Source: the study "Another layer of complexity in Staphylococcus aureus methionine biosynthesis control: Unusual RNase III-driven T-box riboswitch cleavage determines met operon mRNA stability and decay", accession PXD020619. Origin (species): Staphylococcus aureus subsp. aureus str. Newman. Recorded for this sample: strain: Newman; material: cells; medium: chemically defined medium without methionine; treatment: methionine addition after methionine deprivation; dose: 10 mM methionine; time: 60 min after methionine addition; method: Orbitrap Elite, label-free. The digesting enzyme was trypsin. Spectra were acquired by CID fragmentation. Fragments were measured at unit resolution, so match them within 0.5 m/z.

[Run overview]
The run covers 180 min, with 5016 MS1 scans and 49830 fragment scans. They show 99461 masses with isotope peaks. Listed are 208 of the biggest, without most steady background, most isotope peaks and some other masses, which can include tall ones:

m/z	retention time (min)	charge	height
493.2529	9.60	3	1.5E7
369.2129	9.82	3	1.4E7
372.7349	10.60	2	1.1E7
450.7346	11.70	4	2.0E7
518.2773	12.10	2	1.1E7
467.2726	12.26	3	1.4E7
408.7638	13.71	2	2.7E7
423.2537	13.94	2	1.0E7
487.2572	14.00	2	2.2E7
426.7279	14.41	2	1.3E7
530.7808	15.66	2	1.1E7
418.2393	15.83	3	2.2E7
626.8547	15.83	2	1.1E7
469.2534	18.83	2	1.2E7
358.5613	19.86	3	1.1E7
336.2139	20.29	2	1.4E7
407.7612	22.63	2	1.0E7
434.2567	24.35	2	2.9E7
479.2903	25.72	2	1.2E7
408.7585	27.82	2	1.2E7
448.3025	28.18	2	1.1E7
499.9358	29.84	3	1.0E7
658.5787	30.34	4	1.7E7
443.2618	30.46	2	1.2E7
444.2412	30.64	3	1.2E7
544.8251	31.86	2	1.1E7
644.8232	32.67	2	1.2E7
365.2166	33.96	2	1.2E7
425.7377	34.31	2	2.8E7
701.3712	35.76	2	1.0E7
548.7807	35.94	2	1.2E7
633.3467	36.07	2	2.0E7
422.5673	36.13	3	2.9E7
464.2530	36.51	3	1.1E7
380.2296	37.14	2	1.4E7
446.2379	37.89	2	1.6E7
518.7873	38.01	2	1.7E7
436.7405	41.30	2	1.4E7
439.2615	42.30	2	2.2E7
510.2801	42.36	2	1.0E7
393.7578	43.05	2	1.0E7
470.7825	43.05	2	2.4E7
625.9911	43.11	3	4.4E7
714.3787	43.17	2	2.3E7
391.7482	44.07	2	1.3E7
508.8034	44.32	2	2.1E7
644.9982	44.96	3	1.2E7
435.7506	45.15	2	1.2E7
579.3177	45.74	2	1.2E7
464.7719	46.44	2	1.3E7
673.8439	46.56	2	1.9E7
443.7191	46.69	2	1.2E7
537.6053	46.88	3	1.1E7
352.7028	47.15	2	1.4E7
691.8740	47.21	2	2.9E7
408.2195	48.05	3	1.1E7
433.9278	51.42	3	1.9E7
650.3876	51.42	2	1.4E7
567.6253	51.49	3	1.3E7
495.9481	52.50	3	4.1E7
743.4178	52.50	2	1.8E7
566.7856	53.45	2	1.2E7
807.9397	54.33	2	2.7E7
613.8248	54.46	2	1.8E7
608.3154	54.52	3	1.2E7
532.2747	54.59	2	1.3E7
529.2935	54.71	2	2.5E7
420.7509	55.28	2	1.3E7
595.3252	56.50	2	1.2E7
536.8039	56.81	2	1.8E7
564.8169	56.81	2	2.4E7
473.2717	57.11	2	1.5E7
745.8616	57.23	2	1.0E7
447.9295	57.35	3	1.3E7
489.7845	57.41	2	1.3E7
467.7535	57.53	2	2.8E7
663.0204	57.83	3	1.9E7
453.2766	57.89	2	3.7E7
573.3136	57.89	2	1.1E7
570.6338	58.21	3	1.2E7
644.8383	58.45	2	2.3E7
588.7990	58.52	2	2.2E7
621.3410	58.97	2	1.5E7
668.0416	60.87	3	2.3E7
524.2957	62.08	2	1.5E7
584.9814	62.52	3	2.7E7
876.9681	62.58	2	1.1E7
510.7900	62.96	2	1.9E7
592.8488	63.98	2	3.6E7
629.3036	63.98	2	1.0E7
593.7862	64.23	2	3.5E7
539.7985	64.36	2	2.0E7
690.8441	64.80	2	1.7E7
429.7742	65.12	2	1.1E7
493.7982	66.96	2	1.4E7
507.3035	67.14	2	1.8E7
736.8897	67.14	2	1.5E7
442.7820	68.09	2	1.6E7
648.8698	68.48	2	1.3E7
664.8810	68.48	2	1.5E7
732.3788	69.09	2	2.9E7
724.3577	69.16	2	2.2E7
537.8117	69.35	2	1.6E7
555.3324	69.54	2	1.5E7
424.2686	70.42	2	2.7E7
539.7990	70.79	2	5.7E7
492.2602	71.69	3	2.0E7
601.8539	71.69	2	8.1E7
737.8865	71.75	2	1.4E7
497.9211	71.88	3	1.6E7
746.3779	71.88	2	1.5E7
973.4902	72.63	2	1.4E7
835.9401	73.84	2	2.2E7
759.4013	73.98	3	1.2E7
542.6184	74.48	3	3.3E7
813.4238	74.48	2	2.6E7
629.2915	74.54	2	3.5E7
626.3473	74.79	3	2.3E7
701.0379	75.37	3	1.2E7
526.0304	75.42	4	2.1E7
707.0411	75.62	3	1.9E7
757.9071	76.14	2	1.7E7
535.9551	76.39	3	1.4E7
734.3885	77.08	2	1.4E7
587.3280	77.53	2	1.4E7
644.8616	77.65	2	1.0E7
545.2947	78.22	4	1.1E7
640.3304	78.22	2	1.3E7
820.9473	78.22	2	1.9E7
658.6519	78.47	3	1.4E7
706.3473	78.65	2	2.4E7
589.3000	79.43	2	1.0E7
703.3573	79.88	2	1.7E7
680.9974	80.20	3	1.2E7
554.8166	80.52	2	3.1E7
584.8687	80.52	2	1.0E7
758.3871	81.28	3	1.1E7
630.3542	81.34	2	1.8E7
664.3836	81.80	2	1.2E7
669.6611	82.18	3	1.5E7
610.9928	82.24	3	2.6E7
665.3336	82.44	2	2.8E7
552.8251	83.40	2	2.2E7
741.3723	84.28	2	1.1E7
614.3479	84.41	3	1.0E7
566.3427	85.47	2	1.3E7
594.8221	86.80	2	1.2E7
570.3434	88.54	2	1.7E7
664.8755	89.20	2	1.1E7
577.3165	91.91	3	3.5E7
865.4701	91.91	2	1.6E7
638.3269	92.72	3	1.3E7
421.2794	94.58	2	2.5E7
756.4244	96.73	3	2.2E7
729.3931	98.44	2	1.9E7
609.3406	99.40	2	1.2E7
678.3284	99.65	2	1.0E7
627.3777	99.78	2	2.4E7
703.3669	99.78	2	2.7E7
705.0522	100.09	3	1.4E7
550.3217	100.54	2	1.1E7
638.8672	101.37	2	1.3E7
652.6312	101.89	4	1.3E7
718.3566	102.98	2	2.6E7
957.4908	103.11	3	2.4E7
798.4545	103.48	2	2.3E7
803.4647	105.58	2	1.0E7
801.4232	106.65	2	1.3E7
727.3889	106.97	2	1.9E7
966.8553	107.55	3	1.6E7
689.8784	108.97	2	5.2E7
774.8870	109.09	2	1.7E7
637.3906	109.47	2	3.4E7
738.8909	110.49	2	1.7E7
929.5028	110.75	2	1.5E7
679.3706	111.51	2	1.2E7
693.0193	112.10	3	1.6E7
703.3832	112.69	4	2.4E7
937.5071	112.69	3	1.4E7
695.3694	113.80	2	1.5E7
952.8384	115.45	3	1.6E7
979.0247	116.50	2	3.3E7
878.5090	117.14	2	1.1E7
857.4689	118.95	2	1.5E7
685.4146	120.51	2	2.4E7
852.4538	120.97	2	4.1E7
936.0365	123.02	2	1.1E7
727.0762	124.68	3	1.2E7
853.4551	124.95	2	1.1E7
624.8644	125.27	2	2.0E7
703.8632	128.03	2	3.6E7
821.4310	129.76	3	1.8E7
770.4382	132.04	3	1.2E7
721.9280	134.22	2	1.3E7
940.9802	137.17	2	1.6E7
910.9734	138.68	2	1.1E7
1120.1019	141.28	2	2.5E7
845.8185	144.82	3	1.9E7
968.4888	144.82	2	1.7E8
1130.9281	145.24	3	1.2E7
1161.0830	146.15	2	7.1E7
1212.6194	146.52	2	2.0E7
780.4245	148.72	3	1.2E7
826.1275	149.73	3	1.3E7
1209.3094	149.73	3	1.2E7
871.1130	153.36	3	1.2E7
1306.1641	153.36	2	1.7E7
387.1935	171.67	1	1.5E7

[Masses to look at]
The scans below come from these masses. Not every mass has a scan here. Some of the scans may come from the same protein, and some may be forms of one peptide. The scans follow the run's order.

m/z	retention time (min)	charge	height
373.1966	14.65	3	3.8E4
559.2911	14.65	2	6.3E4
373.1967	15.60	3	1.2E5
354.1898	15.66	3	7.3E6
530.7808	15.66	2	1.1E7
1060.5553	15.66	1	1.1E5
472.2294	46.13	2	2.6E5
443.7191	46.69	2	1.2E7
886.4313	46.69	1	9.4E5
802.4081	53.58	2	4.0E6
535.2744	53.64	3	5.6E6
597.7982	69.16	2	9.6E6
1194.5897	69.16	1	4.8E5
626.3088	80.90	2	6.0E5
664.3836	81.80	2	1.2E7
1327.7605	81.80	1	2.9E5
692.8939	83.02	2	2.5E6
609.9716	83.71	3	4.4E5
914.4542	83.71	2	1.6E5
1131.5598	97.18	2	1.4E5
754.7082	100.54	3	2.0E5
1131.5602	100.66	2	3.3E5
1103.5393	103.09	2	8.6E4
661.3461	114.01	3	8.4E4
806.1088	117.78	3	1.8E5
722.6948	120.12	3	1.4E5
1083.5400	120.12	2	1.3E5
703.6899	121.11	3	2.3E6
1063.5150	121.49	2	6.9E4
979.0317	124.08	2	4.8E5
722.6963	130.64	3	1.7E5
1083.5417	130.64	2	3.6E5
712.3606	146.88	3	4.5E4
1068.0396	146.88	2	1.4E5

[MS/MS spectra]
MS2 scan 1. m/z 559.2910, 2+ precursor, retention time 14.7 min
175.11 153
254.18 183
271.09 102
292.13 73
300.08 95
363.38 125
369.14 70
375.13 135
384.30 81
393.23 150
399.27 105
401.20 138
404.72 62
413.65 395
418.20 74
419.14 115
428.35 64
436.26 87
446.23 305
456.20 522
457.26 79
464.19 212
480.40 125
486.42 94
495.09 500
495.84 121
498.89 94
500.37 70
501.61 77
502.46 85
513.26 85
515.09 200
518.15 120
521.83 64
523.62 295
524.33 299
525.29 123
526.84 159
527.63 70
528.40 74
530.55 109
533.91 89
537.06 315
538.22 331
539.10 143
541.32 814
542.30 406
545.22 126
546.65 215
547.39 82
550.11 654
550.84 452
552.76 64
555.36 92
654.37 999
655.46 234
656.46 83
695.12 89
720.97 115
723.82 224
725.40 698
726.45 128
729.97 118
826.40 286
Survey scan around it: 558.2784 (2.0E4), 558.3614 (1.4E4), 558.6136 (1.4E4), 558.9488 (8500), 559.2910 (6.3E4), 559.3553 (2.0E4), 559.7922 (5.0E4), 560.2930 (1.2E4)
Best match: AGYTAVVSH(cam)R (probable, 85%)
Protein: Enolase (eno, A6QF85)
Fragment ions: y1 175.11, b3 292.13, y6++ 363.38, y2 369.14, b4-H2O 375.13, b4 393.23, y7-H2O++ 404.72, y7++ 413.65, a5 436.26, b5-H2O 446.23, y3 456.20, y3 iso1 457.26, b5 464.19, y4-NH3 538.22, y4-NH3 iso1 539.10, b6-H2O 545.22, prec-H2O++ 550.11, y4 555.36, y5 654.37, y5 iso1 655.46, y6 725.40, y6 iso1 726.45, y7 826.40

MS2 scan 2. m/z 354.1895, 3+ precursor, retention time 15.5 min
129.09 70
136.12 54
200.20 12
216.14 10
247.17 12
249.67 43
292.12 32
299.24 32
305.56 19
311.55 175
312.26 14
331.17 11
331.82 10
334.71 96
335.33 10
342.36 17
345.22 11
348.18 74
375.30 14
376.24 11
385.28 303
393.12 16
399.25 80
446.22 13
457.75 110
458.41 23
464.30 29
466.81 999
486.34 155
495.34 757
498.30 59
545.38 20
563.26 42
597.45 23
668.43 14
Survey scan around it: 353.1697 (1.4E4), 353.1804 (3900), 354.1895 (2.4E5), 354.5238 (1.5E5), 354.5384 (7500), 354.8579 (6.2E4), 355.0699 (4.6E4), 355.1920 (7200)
Compared with scan 1, the neutral mass is about 57.02 Da lighter. The peaks in common include scan 1's b3 and b5. Shifted by that mass, divided by the ion's charge: that scan's y3 to 399.25, y4 to 498.30, y5 to 597.45, y6 to 668.43, y6++ to 334.71.
Best match: AGYTAVVSHR (secure, 99%)
Protein: Enolase (eno, A6QF85)
Fragment ions: b2 129.09, imm(Y) 136.12, y4++ 249.67, b3 292.12, y5++ 299.24, y8+++ 311.55, y6++ 334.71, prec-H2O+++ 348.18, y7++ 385.28, y3 399.25, y8-H2O++ 457.75, b5 464.30, y8++ 466.81, y9-H2O++ 486.34, y9++ 495.34, y4 498.30, b6-H2O 545.38, b6 563.26, y5 597.45, y6 668.43

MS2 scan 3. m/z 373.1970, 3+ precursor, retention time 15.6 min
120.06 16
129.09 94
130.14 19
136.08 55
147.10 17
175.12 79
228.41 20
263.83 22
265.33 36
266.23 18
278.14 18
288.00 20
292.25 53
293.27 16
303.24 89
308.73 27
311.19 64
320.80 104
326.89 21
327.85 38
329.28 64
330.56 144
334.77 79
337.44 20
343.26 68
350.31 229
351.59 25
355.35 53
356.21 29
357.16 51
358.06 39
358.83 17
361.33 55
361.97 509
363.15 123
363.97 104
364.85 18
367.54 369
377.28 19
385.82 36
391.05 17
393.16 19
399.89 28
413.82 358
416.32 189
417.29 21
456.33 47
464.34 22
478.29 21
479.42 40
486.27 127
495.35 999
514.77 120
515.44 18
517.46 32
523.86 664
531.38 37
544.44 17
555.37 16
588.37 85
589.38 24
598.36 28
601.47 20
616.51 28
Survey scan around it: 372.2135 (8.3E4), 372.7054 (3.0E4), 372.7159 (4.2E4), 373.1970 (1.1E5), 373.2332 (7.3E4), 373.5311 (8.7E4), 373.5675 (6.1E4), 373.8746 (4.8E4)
Same neutral mass as scan 1, in a different charge state. Recurring here: that scan's b3, b5, y1, y3 and y7++.
Best match: AGYTAVVSH(cam)R (favoured, 75%)
Protein: Enolase (eno, A6QF85), if the peptide is right
Fragment ions: b2 129.09, imm(Y) 136.08, y1 175.12, b3 292.25, y5++ 327.85, y8+++ 330.56, prec-H2O+++ 367.54, y7++ 413.82, y3 456.33, b5 464.34, y8-H2O++ 486.27, y8++ 495.35, y9-H2O++ 514.77, y9++ 523.86

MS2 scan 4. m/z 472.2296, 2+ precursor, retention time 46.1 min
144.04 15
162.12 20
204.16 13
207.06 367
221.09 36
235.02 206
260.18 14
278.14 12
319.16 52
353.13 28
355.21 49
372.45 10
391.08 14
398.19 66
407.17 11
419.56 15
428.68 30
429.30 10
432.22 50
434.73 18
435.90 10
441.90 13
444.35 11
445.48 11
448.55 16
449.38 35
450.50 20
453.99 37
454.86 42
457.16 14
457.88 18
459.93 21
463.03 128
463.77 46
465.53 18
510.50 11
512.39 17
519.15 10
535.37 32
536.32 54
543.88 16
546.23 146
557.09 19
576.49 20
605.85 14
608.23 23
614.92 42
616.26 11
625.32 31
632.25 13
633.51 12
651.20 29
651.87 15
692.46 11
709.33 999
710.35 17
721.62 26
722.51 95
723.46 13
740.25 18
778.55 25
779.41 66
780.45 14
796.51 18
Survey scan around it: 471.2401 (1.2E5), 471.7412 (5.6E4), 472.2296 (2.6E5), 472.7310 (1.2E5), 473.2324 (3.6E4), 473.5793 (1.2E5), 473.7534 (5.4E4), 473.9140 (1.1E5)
Best match: not identified

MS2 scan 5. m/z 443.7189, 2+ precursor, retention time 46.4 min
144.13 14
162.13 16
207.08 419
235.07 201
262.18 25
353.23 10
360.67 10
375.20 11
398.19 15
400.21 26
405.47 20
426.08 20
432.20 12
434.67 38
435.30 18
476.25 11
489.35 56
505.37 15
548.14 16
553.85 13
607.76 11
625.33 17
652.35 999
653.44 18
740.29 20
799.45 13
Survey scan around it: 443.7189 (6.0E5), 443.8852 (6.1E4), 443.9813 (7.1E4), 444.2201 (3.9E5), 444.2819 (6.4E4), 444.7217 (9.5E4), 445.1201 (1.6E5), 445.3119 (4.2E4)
Best match: SFYNLDK (secure, 99%)
Protein: Enolase (eno, A6QF85)
Fragment ions: a2 207.08, b2 235.07, y2 262.18, y3 375.20, y6++ 400.21, prec-H2O++ 434.67, y4 489.35, b5 625.33, y5 652.35, y5 iso1 653.44, b6 740.29

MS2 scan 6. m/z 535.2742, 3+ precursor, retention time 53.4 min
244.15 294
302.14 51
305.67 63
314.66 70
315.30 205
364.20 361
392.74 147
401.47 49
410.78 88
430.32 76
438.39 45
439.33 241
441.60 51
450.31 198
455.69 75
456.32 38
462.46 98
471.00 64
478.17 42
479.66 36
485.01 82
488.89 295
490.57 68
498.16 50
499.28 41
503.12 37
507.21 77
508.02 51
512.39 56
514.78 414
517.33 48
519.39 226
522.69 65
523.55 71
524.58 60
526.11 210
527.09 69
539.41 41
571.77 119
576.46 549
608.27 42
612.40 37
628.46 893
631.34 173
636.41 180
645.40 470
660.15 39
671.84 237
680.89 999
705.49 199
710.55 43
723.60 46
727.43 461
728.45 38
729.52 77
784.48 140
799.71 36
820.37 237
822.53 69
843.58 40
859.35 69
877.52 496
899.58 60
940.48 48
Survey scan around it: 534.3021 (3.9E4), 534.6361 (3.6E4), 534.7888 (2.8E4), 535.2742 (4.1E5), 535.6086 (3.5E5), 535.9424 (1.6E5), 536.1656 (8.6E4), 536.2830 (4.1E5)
Best match: RGLETAVGDEGGFAPK (secure, 99%)
Protein: Enolase (eno, A6QF85)
Fragment ions: y2 244.15, y3 315.30, b7++ 364.20, b8++ 392.74, y8++ 410.78, b4-H2O 438.39, y9++ or b4-NH3 439.33, b9++ 450.31, b4 456.32, y4 462.46, y10++ 488.89, b10++ 514.78, y5 519.39, b5-H2O 539.41, b12++ 571.77, y6 576.46, b6 628.46, b13-H2O++ 636.41, b13++ 645.40, b14-H2O++ 671.84, b14++ 680.89, y7 705.49, b7 727.43, b7 iso1 728.45, b15++ 729.52, b8 784.48, y8 820.37, y9 877.52, b9 899.58

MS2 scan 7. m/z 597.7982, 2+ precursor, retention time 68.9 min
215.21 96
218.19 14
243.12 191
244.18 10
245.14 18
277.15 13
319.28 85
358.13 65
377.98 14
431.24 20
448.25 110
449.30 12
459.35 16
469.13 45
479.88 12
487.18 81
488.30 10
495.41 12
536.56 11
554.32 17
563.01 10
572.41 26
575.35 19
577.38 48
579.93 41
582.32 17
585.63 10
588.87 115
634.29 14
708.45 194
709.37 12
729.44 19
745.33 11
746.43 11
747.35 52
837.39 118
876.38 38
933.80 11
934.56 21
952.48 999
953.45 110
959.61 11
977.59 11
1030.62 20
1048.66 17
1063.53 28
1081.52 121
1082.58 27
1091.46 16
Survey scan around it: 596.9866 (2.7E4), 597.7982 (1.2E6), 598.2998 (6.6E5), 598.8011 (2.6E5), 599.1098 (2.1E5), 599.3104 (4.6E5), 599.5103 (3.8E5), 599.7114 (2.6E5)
Best match: IEDELFETAK (secure, 99%)
Protein: Enolase (eno, A6QF85)
Fragment ions: a2 215.21, y2 218.19, b2 243.12, y3 319.28, b3 358.13, y4-NH3 431.24, y4 448.25, y4 iso1 449.30, b4-H2O 469.13, b4 487.18, b4 iso1 488.30, a5 572.41, y5-H2O 577.38, prec-H2O++ 588.87, y6 708.45, y6 iso1 709.37, b6 747.35, y7 837.39, b7 876.38, y8-H2O 934.56, y8 952.48, y8 iso1 953.45, y9-H2O 1063.53, y9 1081.52, y9 iso1 1082.58

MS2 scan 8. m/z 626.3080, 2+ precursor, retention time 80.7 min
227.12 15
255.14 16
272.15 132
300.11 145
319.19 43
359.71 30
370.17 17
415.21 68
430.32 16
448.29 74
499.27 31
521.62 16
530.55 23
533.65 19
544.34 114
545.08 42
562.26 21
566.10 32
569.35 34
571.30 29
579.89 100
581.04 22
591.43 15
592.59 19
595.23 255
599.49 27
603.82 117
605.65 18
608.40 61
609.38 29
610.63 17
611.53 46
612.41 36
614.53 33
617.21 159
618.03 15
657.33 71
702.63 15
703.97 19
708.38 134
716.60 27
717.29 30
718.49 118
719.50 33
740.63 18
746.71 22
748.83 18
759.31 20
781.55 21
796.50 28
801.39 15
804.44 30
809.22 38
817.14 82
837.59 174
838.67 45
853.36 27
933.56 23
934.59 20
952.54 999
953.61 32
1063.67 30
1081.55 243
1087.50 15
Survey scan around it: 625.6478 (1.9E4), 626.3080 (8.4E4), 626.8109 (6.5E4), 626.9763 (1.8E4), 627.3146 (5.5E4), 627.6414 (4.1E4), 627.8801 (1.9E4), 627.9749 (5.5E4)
Against scan 7, this peptide measures about 57.02 Da heavier. Recurring here: scan 7's y3, y4, y6, y7, y8 and y9. Moved by the same mass: scan 7's b2 to 300.11, b3 to 415.21, b4 to 544.34, b6 to 804.44, b7 to 933.56.
Best match: (cam)-IEDELFETAK (favoured, 65%)
Protein: Enolase (eno, A6QF85), if the peptide is right
Fragment ions: a2 272.15, b2 300.11, y3 319.19, b3 415.21, y4 448.29, b4 544.34, y5 595.23, prec-H2O++ 617.21, b5 657.33, y6 708.38, b6 804.44, y7 837.59, y7 iso1 838.67, b7 933.56, y8 952.54, y8 iso1 953.61, y9 1081.55, b9-H2O 1087.50

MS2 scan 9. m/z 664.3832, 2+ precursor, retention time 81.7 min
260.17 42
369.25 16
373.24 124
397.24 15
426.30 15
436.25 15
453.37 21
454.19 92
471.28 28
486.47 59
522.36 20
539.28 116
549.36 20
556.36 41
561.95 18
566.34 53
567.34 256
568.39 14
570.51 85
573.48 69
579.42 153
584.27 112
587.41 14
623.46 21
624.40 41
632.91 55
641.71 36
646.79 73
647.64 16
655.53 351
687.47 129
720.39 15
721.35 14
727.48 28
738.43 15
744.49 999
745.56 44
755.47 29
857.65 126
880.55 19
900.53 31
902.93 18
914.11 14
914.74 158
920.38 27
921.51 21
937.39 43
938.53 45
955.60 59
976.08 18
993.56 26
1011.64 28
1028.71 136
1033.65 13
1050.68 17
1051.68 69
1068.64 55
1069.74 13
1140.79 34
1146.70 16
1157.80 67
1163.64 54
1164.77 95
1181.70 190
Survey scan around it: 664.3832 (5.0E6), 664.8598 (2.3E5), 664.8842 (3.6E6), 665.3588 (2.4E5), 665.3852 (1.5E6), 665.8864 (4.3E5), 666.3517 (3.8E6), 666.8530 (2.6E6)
Best match: GIENGIGNSILIK (secure, 99%)
Protein: Enolase (eno, A6QF85)
Fragment ions: y2 260.17, b5-H2O 453.37, b5-NH3 454.19, b5 471.28, y4 486.47, b6-H2O 566.34, b6-NH3 567.34, b6-NH3 iso1 568.39, y11-H2O++ 570.51, y5 573.48, y11++ 579.42, b6 584.27, b7-H2O 623.46, b7-NH3 624.40, prec-H2O++ 655.53, y6 687.47, y7 744.49, y7 iso1 745.56, b8 755.47, y8 857.65, y9 914.74, b10-NH3 938.53, b10 955.60, y10-NH3 1011.64, y10 1028.71, b11-H2O 1050.68, b11-NH3 1051.68, b11 1068.64, b11 iso1 1069.74, y11-NH3 1140.79, y11 1157.80, b12-H2O 1163.64, b12-NH3 1164.77, b12 1181.70

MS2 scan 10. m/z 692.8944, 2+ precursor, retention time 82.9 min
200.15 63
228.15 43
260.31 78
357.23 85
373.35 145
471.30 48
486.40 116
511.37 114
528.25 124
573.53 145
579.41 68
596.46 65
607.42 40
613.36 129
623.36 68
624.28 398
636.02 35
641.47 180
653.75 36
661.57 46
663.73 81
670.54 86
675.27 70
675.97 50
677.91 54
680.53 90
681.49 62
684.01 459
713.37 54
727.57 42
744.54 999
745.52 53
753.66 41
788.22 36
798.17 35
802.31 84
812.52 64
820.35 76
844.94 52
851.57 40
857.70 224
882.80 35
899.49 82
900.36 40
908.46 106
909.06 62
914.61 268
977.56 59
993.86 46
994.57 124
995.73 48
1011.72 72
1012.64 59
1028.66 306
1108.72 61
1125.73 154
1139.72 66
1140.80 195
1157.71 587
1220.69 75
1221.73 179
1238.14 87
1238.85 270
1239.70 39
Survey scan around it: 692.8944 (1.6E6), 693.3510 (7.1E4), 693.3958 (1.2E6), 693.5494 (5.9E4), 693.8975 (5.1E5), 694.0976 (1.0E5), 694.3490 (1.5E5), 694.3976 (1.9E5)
Relative to scan 9, this peptide measures about 57.02 Da heavier. Recurring here: that scan's y4, y5, y7, y8, y9, y10, y11 and y11++. Moved by the same mass: that scan's b5 to 528.25, b6 to 641.47, b8 to 812.52, b11 to 1125.73, b12 to 1238.85.
Best match: (cam)-GIENGIGNSILIK (favoured, 70%)
Protein: Enolase (eno, A6QF85), if the peptide is right
Fragment ions: a2 200.15, b2 228.15, y2 260.31, b3 357.23, y3 373.35, b4 471.30, y4 486.40, b5-NH3 511.37, b5 528.25, y5 573.53, y11++ 579.41, a6 613.36, b6-H2O 623.36, b6-NH3 624.28, y12++ 636.02, b6 641.47, b7-H2O 680.53, prec-H2O++ 684.01, y7-NH3 727.57, y7 744.54, y7 iso1 745.52, b8 812.52, y8 857.70, b9 899.49, b9 iso1 900.36, y9 914.61, b10-H2O 994.57, b10-H2O iso1 995.73, y10-NH3 1011.72, y10 1028.66, b11-NH3 1108.72, b11 1125.73, y11-H2O 1139.72, y11 1157.71, b12-H2O 1220.69, b12-NH3 1221.73, b12 1238.85, b12 iso1 1239.70

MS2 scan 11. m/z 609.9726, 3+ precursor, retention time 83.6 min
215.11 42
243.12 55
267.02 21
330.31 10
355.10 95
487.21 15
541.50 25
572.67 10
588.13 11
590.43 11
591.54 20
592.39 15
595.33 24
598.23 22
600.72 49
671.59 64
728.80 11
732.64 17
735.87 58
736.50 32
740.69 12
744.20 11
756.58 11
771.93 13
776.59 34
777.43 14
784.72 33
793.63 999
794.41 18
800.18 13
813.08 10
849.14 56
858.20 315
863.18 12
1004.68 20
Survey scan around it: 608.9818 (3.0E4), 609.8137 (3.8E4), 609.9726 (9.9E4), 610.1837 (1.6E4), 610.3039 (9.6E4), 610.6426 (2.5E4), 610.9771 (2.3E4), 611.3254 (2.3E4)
Best match: no peptide assigned

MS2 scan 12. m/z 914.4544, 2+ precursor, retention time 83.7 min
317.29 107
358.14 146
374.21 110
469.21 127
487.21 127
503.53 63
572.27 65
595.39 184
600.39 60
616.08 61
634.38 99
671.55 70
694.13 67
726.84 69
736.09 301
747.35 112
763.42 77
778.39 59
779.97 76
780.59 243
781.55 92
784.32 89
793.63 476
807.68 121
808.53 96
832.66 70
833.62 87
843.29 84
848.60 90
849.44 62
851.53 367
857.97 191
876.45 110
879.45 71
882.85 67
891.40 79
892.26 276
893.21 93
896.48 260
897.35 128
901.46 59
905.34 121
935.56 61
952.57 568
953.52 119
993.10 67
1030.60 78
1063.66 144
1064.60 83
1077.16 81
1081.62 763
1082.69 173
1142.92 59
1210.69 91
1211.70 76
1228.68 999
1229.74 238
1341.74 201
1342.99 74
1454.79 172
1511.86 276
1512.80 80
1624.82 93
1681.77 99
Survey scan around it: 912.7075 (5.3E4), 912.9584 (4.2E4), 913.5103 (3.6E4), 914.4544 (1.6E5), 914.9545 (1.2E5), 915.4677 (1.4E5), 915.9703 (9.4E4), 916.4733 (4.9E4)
Against scan 7, the neutral mass is about 633.31 Da heavier. Shared peaks include scan 7's b3, b4, b6 and b7. Shifted by that mass: that scan's y2 to 851.53 (y7 here), y3 to 952.57 (y8 here), y4 to 1081.62 (y9 here), y6 to 1341.74 (y11 here).
Best match: IEDELFETAK(cam)YDGIK (uncertain, 60%); or IEDELFETAKYDGIK(cam) (outside chance, 5%); or IEDELFETAKYD(cam)GIK (outside chance, 5%)
Protein: Enolase (eno, A6QF85), if the peptide is right
Fragment ions (best match): y3 317.29, b3 358.14, b4-H2O 469.21, b4 487.21, a5 572.27, y5 595.39, b5 600.39, y11++ 671.55, y12-H2O++ 726.84, y12++ 736.09, b6 747.35, y6-NH3 763.42, y6 780.59, y6 iso1 781.55, y13++ 793.63, y7 851.53, y14++ 857.97, b7 876.45, prec-H2O++ 905.34, y8-NH3 935.56, y8 952.57, y8 iso1 953.52, b9-H2O 1030.60, y9-H2O 1063.66, y9 1081.62, y9 iso1 1082.69, y10-H2O 1210.69, y10 1228.68, y10 iso1 1229.74, y11 1341.74, b12 1511.86, b12 iso1 1512.80, b14 1681.77

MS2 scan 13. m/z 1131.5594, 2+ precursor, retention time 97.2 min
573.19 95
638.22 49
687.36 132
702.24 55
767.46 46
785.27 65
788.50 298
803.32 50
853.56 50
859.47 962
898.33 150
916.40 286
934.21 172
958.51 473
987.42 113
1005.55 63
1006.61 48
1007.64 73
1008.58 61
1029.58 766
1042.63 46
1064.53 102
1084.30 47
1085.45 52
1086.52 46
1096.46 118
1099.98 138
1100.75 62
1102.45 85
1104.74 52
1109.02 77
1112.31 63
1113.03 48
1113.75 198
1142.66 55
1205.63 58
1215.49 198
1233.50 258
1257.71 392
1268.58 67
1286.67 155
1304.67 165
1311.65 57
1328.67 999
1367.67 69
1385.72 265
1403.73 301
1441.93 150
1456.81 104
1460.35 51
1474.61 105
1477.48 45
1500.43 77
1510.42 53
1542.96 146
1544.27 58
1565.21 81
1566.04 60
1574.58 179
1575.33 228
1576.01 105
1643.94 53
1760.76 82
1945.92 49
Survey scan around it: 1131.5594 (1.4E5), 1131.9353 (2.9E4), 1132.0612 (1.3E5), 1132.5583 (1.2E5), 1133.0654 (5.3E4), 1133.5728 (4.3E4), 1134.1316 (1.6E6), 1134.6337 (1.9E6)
Best match: not identified

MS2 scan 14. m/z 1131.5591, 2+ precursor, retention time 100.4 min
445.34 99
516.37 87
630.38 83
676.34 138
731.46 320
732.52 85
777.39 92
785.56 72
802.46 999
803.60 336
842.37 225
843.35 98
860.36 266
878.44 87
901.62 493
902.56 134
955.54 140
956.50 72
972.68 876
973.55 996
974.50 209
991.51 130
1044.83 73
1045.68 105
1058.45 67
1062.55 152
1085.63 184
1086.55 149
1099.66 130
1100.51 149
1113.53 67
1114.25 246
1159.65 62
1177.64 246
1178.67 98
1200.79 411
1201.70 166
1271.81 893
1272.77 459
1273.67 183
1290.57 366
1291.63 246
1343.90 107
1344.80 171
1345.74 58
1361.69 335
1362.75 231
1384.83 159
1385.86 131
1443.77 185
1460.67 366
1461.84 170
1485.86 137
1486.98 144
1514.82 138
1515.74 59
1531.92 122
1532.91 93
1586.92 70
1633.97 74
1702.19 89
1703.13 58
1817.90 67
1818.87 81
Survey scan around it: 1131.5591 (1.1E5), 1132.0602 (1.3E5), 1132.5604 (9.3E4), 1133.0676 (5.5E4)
Best match: (cam)-SGETEDTTIADIAVATNAGQIK (favoured, 65%)
Protein: Enolase (eno, A6QF85), if the peptide is right
Fragment ions: y4 445.34, y5 516.37, y6 630.38, b6 676.34, y7 731.46, y7 iso1 732.52, b7 777.39, y8-NH3 785.56, y8 802.46, y8 iso1 803.60, b8-H2O 860.36, b8 878.44, y9 901.62, y9 iso1 902.56, y10-NH3 955.54, y10-NH3 iso1 956.50, y10 972.68, b9-H2O 973.55, b9-H2O iso1 974.50, b9 991.51, b10 1062.55, y11 1085.63, y11 iso1 1086.55, b11-H2O 1159.65, b11 1177.64, b11 iso1 1178.67, y12 1200.79, y12 iso1 1201.70, y13 1271.81, y13 iso1 1272.77, b12 1290.57, b12 iso1 1291.63, b13 1361.69, b13 iso1 1362.75, y14 1384.83, y14 iso1 1385.86, b14 1460.67, b14 iso1 1461.84, y15 1485.86, y15 iso1 1486.98, b15 1531.92, b15 iso1 1532.91, y16 1586.92, y17 1702.19, y17 iso1 1703.13, b18 1817.90, b18 iso1 1818.87

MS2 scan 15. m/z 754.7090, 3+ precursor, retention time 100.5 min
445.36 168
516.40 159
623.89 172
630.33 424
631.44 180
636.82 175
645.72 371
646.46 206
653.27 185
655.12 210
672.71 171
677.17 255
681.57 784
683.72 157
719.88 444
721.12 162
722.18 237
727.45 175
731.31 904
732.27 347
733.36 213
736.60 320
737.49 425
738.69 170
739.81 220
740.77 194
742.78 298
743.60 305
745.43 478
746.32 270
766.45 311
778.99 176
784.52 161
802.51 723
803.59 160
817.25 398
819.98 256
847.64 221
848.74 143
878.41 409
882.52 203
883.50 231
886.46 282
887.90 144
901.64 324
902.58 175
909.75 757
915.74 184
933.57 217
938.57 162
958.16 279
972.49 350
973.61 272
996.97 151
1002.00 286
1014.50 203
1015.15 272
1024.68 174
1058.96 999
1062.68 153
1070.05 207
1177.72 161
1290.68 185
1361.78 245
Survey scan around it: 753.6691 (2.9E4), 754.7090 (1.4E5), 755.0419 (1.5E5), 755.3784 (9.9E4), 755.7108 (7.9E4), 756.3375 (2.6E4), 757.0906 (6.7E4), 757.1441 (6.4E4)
Best match: (cam)-SGETEDTTIADIAVATNAGQIK (uncertain, 50%); or SGE(cam)TEDTTIADIAVATNAGQIK (outside chance, 5%)
Protein: Enolase (eno, A6QF85), if the peptide is right
Fragment ions (best match): y4 445.36, y5 516.40, y6 630.33, y6 iso1 631.44, y13++ or b12-H2O++ 636.82, b12++ 645.72, b13++ 681.57, y7 731.31, y7 iso1 732.27, y15++ 743.60, b15++ 766.45, y8-H2O 784.52, y8 802.51, y8 iso1 803.59, b16++ 817.25, b8 878.41, y9-H2O 883.50, y9 901.64, y9 iso1 902.58, b18++ 909.75, y10 972.49, y10 iso1 973.61, b20++ 1002.00, b21++ 1058.96, b12 1290.68, b13 1361.78

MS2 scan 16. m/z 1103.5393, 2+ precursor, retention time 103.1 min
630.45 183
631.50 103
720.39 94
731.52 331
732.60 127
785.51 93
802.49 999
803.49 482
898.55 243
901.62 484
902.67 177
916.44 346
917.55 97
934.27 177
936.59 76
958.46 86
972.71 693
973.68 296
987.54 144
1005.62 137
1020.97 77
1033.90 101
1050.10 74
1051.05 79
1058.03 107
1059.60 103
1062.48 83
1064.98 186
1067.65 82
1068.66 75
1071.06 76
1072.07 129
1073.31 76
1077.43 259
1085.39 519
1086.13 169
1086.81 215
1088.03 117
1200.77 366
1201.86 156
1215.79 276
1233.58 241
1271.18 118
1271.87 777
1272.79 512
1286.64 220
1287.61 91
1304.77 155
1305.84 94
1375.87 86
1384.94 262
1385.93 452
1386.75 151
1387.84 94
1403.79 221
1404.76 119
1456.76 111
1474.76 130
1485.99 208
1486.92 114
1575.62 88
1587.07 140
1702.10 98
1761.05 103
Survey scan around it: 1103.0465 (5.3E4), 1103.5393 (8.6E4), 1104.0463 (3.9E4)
Best match: SGETEDTTIADIAVATNAGQIK via the M+1 peak (probable, 90%)
Protein: Enolase (eno, A6QF85)
Fragment ions: y6 630.45, b7 720.39, y7 731.52, y7 iso1 732.60, y8 802.49, y8 iso1 803.49, y9 901.62, y9 iso1 902.67, b9-H2O or y18++ 916.44, b9 934.27, y10 972.71, y10 iso1 973.68, b10-H2O 987.54, b10 1005.62, y21++ 1059.60, y11-H2O 1067.65, y11 1085.39, y12 1200.77, y12 iso1 1201.86, b12-H2O 1215.79, b12 1233.58, y13 1271.87, y13 iso1 1272.79, b13-H2O 1286.64, b13-H2O iso1 1287.61, b13 1304.77, b13 iso1 1305.84, y14 1384.94, b14 1403.79, b14 iso1 1404.76, b15-H2O 1456.76, b15 1474.76, y15 1485.99, y15 iso1 1486.92, y16 1587.07, y17 1702.10, b18 1761.05

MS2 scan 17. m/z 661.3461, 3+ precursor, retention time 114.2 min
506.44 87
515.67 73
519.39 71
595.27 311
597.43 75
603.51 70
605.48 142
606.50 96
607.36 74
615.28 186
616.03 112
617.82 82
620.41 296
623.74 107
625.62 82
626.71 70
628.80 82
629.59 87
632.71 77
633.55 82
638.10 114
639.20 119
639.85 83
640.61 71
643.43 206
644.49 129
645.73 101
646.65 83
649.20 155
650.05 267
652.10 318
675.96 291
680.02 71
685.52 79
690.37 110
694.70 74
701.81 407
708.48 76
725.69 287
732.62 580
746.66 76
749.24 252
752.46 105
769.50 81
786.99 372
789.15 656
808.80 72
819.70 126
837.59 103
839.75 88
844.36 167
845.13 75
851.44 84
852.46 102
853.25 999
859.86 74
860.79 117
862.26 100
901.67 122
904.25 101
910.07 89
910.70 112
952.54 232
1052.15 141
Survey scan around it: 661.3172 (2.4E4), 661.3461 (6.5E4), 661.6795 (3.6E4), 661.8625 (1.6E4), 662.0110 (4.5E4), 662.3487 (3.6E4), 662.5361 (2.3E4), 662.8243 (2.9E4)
Relative to scan 7, the neutral mass is about 787.43 Da heavier. Recurring here: scan 7's y6, y7 and y8.
Best match: YNQLLRIEDELFETAK (secure, 99%)
Protein: Enolase (eno, A6QF85)
Fragment ions: b4 519.39, y5 595.27, b10++ 638.10, y11++ 675.96, b11-H2O++ 685.52, b11++ 694.70, y6 708.48, y12++ 732.62, y13++ 789.15, y7 837.59, y14++ 853.25, b7 901.67, y8 952.54

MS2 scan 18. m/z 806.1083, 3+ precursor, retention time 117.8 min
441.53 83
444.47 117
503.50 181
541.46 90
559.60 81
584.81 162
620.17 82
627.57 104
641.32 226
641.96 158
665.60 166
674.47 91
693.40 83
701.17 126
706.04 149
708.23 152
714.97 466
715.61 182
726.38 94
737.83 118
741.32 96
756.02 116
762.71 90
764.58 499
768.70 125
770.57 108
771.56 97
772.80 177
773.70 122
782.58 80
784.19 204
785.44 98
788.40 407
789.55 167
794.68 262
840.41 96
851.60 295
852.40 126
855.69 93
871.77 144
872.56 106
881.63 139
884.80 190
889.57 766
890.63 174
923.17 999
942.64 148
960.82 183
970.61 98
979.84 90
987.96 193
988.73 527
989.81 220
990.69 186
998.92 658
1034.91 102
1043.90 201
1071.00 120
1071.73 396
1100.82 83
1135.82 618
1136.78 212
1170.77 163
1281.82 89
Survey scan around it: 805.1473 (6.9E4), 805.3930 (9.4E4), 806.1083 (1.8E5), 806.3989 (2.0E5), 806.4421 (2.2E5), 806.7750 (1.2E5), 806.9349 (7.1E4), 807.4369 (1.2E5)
Best match: IGDRVQLVGDDLFVTNTEILAK (secure, 99%)
Protein: Enolase (eno, A6QF85)
Fragment ions: b8++ 441.53, y4 444.47, b5 541.46, b11++ 584.81, y6 674.47, b13++ 714.97, b14++ 764.58, y14++ or y21+++ 768.70, y7-H2O 770.57, b7 782.58, y7 788.40, y7 iso1 789.55, b8 881.63, y8 889.57, y8 iso1 890.63, y9-H2O 970.61, y9 988.73, y9 iso1 989.81, b19++ 1043.90, y10 or b21++ 1135.82, b12 1281.82

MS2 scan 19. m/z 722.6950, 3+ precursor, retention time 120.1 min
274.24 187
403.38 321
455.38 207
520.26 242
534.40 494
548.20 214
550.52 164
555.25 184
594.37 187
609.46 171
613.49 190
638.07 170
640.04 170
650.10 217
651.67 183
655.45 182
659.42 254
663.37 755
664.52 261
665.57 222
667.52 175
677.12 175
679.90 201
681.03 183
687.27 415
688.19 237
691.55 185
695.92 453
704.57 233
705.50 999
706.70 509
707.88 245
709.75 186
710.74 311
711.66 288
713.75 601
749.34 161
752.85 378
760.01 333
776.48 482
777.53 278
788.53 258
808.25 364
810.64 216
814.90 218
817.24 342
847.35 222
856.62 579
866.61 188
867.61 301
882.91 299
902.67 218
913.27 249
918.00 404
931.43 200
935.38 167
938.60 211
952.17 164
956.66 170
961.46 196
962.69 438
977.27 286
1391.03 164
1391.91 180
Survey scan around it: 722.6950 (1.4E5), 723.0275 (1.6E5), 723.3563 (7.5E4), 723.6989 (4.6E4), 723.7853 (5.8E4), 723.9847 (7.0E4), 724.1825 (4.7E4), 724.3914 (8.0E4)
Best match: VNQIGTLTETFDAIEMAQK(cam) (favoured, 65%); or VNQIGTLTETFDAIEM(cam)AQK (outside chance, 5%)
Protein: Enolase (eno, A6QF85), if the peptide is right
Fragment ions (best match): y3 403.38, b4 455.38, y4 534.40, y9++ 555.25, b6 613.49, b12-H2O++ 651.67, y5 663.37, y5 iso1 664.52, b13++ 695.92, b14++ 752.85, y6 776.48, b15-H2O++ 808.25, b8-NH3 810.64, b15++ 817.24, y15++ 856.62, y16++ 913.27, b17++ 918.00, b9-H2O 938.60, b9 956.66, y8 962.69, y17++ 977.27

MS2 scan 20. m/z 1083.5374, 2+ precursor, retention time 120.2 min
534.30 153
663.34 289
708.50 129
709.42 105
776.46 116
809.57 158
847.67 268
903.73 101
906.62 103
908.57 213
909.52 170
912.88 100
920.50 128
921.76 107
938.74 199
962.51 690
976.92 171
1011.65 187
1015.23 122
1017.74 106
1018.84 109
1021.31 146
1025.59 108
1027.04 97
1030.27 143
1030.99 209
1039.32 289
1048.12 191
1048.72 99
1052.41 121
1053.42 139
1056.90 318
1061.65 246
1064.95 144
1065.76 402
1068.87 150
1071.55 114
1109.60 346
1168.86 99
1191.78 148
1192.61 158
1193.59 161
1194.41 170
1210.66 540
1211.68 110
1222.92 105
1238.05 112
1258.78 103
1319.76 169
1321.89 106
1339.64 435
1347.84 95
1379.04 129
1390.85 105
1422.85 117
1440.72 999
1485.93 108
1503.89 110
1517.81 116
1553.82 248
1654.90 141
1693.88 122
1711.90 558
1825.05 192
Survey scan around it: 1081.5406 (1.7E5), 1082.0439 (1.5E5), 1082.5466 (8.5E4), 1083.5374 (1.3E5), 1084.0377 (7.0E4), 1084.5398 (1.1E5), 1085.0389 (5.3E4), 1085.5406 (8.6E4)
Best match: VNQIGTLTETFDAIEM(cam)AQK (uncertain, 50%); or VNQIGTLTETFDAIEMAQK(cam) (outside chance, 15%); or VNQIGTLTETFDAIE(cam)MAQK (outside chance, 5%)
Protein: Enolase (eno, A6QF85), if the peptide is right
Fragment ions (best match): y4 534.30, y5 663.34, b7-H2O 708.50, y6 776.46, b8-H2O 809.57, y15-H2O++ or y7 847.67, y8 962.51, y9 1109.60, y10-H2O 1192.61, y10-NH3 1193.59, y10 1210.66, y10 iso1 1211.68, b12 1319.76, y11 1339.64, b13 1390.85, y12 1440.72, b14 1503.89, y13 1553.82, y14 1654.90, y15-H2O 1693.88, y15 1711.90, y16 1825.05

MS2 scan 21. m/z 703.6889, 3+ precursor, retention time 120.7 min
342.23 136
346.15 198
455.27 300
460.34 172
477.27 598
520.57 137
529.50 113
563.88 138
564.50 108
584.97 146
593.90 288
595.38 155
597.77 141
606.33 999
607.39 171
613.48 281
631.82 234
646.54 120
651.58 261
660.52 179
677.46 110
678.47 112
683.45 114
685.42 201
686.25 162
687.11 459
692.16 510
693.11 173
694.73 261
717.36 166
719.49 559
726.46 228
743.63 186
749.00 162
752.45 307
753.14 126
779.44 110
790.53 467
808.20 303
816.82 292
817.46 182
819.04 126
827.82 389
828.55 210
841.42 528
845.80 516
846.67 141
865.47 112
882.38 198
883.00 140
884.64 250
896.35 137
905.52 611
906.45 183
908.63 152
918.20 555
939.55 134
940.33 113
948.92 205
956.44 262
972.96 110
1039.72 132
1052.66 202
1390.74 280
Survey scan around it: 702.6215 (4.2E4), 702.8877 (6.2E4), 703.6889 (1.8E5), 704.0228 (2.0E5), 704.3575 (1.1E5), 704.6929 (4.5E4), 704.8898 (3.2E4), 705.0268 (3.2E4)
Best match: VNQIGTLTETFDAIEMAQK (secure, 99%)
Protein: Enolase (eno, A6QF85)
Fragment ions: b3 342.23, y3 346.15, b4 455.27, y4 477.27, b10-H2O++ 520.57, b10++ 529.50, b11-H2O++ 593.90, b6-H2O 595.38, y5 606.33, y5 iso1 607.39, b6 613.48, b12-H2O++ 651.58, b12++ 660.52, b13-H2O++ 687.11, y12++ 692.16, y6 719.49, b7 726.46, b14-H2O++ 743.63, y13++ 749.00, b14++ 752.45, y7 790.53, b15-H2O++ 808.20, y15++ 827.82, y16++ 884.64, y8 905.52, y8 iso1 906.45, b17++ 918.20, y17-H2O++ or b9-NH3 939.55, b9 956.44, y9 1052.66, b13 1390.74

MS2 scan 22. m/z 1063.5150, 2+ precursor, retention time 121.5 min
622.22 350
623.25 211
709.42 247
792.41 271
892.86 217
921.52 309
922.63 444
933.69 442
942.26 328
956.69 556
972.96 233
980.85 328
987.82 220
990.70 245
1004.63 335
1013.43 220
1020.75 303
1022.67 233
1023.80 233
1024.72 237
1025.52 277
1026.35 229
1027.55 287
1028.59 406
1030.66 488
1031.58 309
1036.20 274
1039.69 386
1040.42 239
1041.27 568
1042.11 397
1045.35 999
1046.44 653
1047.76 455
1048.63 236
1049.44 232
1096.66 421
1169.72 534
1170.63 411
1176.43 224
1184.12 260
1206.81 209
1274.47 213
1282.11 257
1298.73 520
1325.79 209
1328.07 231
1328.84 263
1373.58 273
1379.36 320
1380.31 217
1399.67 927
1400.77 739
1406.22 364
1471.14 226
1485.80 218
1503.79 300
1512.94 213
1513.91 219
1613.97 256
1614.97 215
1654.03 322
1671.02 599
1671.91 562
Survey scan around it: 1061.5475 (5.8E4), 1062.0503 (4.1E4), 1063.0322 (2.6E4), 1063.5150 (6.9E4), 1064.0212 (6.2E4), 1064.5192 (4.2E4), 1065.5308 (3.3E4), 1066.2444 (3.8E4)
Best match: VNQIGTLTETFDAIEM(ox)AQK via the M+1 peak (uncertain, 60%); or VNQIGTLTETFDAIEM(ox)AQ(deam)K (outside chance, 15%); or VN(deam)QIGTLTETFDAIEM(ox)AQK (outside chance, 5%)
Protein: Enolase (eno, A6QF85)
Fragment ions (best match): y5 622.22, b7-NH3 709.42, y16++ 892.86, y8 921.52, b9 or y17++ 956.69, b10-H2O 1039.69, y10 1169.72, y10 iso1 1170.63, y11 1298.73, y12 1399.67, y12 iso1 1400.77, b14-H2O 1485.80, b14 1503.79, y13 1512.94, y13 iso1 1513.91, y14 1613.97, y15 1671.02, y15 iso1 1671.91

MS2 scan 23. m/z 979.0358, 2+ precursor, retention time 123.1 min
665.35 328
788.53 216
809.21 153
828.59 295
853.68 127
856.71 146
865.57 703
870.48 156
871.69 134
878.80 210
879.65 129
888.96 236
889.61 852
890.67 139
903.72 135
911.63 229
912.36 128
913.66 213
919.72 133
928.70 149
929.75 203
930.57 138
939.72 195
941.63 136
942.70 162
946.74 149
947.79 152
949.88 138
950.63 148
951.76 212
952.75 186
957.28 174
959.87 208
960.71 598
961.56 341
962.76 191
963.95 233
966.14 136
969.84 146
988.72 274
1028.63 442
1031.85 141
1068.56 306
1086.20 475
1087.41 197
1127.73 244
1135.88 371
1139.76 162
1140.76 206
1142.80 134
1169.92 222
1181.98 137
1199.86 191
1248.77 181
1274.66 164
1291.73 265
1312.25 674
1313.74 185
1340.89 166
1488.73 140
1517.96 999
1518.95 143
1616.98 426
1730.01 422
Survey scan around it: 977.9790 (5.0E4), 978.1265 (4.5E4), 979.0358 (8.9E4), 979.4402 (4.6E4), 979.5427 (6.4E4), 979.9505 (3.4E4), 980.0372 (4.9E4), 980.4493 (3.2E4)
Relative to scan 18, the neutral mass is about 459.25 Da lighter. The peaks in common include scan 18's y7, y8 and y9.
Best match: VQLVGD(-h2o)DLFVTNTEILAK (uncertain, 50%); or VQLVGDD(-h2o)LFVTNTEILAK (uncertain, 40%)
Protein: Enolase (eno, A6QF85)
Fragment ions (best match): y7 788.53, y15++ 809.21, y16++ 865.57, y8 889.61, y8 iso1 890.67, y17++ 929.75, a9 941.63, y9 988.72, b10 1068.56, y10 1135.88, y11 1248.77, y14 1517.96, y14 iso1 1518.95, y15 1616.98, y16 1730.01

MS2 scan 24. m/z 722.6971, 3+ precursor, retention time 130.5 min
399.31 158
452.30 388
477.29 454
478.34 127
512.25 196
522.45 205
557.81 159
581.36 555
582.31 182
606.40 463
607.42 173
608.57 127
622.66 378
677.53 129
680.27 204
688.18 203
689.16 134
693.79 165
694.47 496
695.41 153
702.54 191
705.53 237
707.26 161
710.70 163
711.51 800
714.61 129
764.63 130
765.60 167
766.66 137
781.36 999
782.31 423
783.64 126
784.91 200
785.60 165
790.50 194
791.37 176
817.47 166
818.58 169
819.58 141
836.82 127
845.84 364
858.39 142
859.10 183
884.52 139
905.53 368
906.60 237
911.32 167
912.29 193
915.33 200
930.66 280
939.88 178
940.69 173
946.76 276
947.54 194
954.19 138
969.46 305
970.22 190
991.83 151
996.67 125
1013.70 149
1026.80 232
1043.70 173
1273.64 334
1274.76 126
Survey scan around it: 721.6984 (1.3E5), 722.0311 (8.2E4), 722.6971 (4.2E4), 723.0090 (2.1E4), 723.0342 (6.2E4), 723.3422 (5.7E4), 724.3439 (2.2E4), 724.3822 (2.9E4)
Against scan 21, this peptide measures about 57.02 Da heavier. Shared peaks include scan 21's y4, y5, y7 and y8. Moved by the same mass, divided by the ion's charge: that scan's b3 to 399.31, b4 to 512.25, b7 to 783.64, b9 to 1013.70, b10++ to 557.81.
Best match: (cam)-VNQIGTLTETFDAIEMAQK (favoured, 70%)
Protein: Enolase (eno, A6QF85), if the peptide is right
Fragment ions: b3 399.31, y4 477.29, y4 iso1 478.34, b4 512.25, b10++ 557.81, y5 606.40, y5 iso1 607.42, b11-H2O++ 622.66, b14++ 781.36, b7 783.64, y7 790.50, b15++ 845.84, b8 or y16++ 884.52, y8 905.53, y8 iso1 906.60, b16++ 911.32, b17++ 946.76, b9 1013.70

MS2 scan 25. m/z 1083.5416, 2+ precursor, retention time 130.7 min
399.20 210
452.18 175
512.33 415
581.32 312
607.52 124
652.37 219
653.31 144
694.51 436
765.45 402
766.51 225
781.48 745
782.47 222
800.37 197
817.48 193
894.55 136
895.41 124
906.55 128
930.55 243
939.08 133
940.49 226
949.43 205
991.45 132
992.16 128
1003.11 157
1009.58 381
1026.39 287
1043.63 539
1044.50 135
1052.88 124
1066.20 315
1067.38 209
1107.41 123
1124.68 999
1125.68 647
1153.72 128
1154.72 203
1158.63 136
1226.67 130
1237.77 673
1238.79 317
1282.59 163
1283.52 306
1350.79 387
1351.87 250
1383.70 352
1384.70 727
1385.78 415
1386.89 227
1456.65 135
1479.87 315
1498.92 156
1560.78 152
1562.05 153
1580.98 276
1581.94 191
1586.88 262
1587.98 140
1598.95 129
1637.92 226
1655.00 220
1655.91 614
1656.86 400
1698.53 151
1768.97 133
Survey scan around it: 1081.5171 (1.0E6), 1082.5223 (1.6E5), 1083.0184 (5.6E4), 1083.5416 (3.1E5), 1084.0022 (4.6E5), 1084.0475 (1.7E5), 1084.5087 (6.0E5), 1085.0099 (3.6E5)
Best match: (cam)-VNQIGTLTETFDAIEMAQK (outside chance, 35%)
Protein: Enolase (eno, A6QF85), if the peptide is right
Fragment ions: b3 399.20, b4 512.33, b6-H2O 652.37, b7-H2O 765.45, y10 1153.72, y11 1282.59, y12 1383.70, b14 1560.78, y15 1655.00

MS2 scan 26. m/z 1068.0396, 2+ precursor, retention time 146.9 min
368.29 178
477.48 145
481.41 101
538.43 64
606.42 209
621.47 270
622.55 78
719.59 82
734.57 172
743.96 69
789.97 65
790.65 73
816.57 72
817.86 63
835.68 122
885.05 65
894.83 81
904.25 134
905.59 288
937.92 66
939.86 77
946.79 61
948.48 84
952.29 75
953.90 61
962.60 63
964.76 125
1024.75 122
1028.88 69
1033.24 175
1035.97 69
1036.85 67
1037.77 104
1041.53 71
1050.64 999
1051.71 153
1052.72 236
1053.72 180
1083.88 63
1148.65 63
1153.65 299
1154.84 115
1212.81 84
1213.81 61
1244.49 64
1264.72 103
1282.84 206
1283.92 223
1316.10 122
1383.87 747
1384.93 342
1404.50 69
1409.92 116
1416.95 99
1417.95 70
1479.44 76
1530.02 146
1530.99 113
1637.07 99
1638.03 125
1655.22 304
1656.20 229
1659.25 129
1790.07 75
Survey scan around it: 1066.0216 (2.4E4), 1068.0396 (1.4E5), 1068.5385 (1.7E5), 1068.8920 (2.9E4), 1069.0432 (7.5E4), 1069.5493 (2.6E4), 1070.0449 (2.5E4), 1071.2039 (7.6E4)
Compared with scan 21, this peptide measures about 26.02 Da heavier. Shared peaks include that scan's y4, y5, y6, y7, y8 and y9. Shifted by that mass: that scan's b3 to 368.29, b4 to 481.41, b13 to 1416.95.
Best match: (+26)-VNQIGTLTETFDAIEMAQK (probable, 85%)
Protein: Enolase (eno, A6QF85)
Fragment ions: b3 368.29, y4 477.48, b4 481.41, b5 538.43, y5 606.42, b6-H2O 621.47, y6 719.59, b7-H2O 734.57, y7 790.65, b8-H2O 835.68, y8 905.59, y17-H2O++ 939.86, b9-H2O 964.76, y9 1052.72, y9 iso1 1053.72, b10 1083.88, y10 1153.65, y10 iso1 1154.84, b11-H2O 1212.81, y11-H2O 1264.72, y11 1282.84, y12 1383.87, y12 iso1 1384.93, b13 1416.95, b13 iso1 1417.95, b14 1530.02, b14 iso1 1530.99, y15-H2O 1637.07, y15-NH3 1638.03, y15 1655.22, y15 iso1 1656.20, b15 1659.25, b16 1790.07

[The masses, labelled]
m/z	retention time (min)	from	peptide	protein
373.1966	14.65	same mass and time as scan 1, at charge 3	AGYTAVVSH(cam)R	eno
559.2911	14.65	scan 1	AGYTAVVSH(cam)R	eno
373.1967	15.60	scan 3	AGYTAVVSH(cam)R (uncertain)	eno, if the peptide is right
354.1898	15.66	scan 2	AGYTAVVSHR	eno
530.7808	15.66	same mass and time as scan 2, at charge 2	AGYTAVVSHR	eno
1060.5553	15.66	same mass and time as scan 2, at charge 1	AGYTAVVSHR	eno
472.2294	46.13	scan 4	unlabelled	-
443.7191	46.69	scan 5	SFYNLDK	eno
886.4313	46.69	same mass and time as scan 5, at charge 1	SFYNLDK	eno
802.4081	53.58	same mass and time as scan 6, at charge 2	RGLETAVGDEGGFAPK	eno
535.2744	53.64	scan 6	RGLETAVGDEGGFAPK	eno
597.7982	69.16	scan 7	IEDELFETAK	eno
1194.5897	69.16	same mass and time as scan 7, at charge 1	IEDELFETAK	eno
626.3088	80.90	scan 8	(cam)-IEDELFETAK (uncertain)	eno, if the peptide is right
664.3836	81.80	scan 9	GIENGIGNSILIK	eno
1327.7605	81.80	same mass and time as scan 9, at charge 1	GIENGIGNSILIK	eno
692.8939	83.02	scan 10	(cam)-GIENGIGNSILIK (uncertain)	eno, if the peptide is right
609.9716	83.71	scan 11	unlabelled	-
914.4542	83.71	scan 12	IEDELFETAK(cam)YDGIK (uncertain)	eno, if the peptide is right
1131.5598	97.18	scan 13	unlabelled	-
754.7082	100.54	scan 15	(cam)-SGETEDTTIADIAVATNAGQIK (only a guess)	eno, if the peptide is right
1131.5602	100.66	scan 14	(cam)-SGETEDTTIADIAVATNAGQIK (uncertain)	eno, if the peptide is right
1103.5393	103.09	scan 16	SGETEDTTIADIAVATNAGQIK via the M+1 peak	eno
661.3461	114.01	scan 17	YNQLLRIEDELFETAK	eno
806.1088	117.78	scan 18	IGDRVQLVGDDLFVTNTEILAK	eno
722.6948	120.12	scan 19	VNQIGTLTETFDAIEMAQK(cam) (uncertain)	eno, if the peptide is right
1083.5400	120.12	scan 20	VNQIGTLTETFDAIEM(cam)AQK (uncertain)	eno, if the peptide is right
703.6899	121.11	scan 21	VNQIGTLTETFDAIEMAQK	eno
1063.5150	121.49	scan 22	VNQIGTLTETFDAIEM(ox)AQK via the M+1 peak (modification uncertain)	eno
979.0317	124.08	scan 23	VQLVGD(-h2o)DLFVTNTEILAK (site uncertain)	eno
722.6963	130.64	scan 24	(cam)-VNQIGTLTETFDAIEMAQK (uncertain)	eno, if the peptide is right
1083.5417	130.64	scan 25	(cam)-VNQIGTLTETFDAIEMAQK (only a guess)	eno, if the peptide is right
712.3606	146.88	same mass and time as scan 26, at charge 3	(+26)-VNQIGTLTETFDAIEMAQK	eno
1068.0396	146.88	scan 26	(+26)-VNQIGTLTETFDAIEMAQK	eno

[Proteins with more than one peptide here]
- Scans 1, 2, 5, 6, 7, 9, 16, 17, 18, 21, 22, 23 and 26: 10 peptides of Enolase (eno, A6QF85). These scans cover residues 198-213, 309-394, 407-422 and 428-434 of its 434 residues. Scans 3, 8, 10, 12, 14, 15, 19, 20, 24 and 25 may belong here too.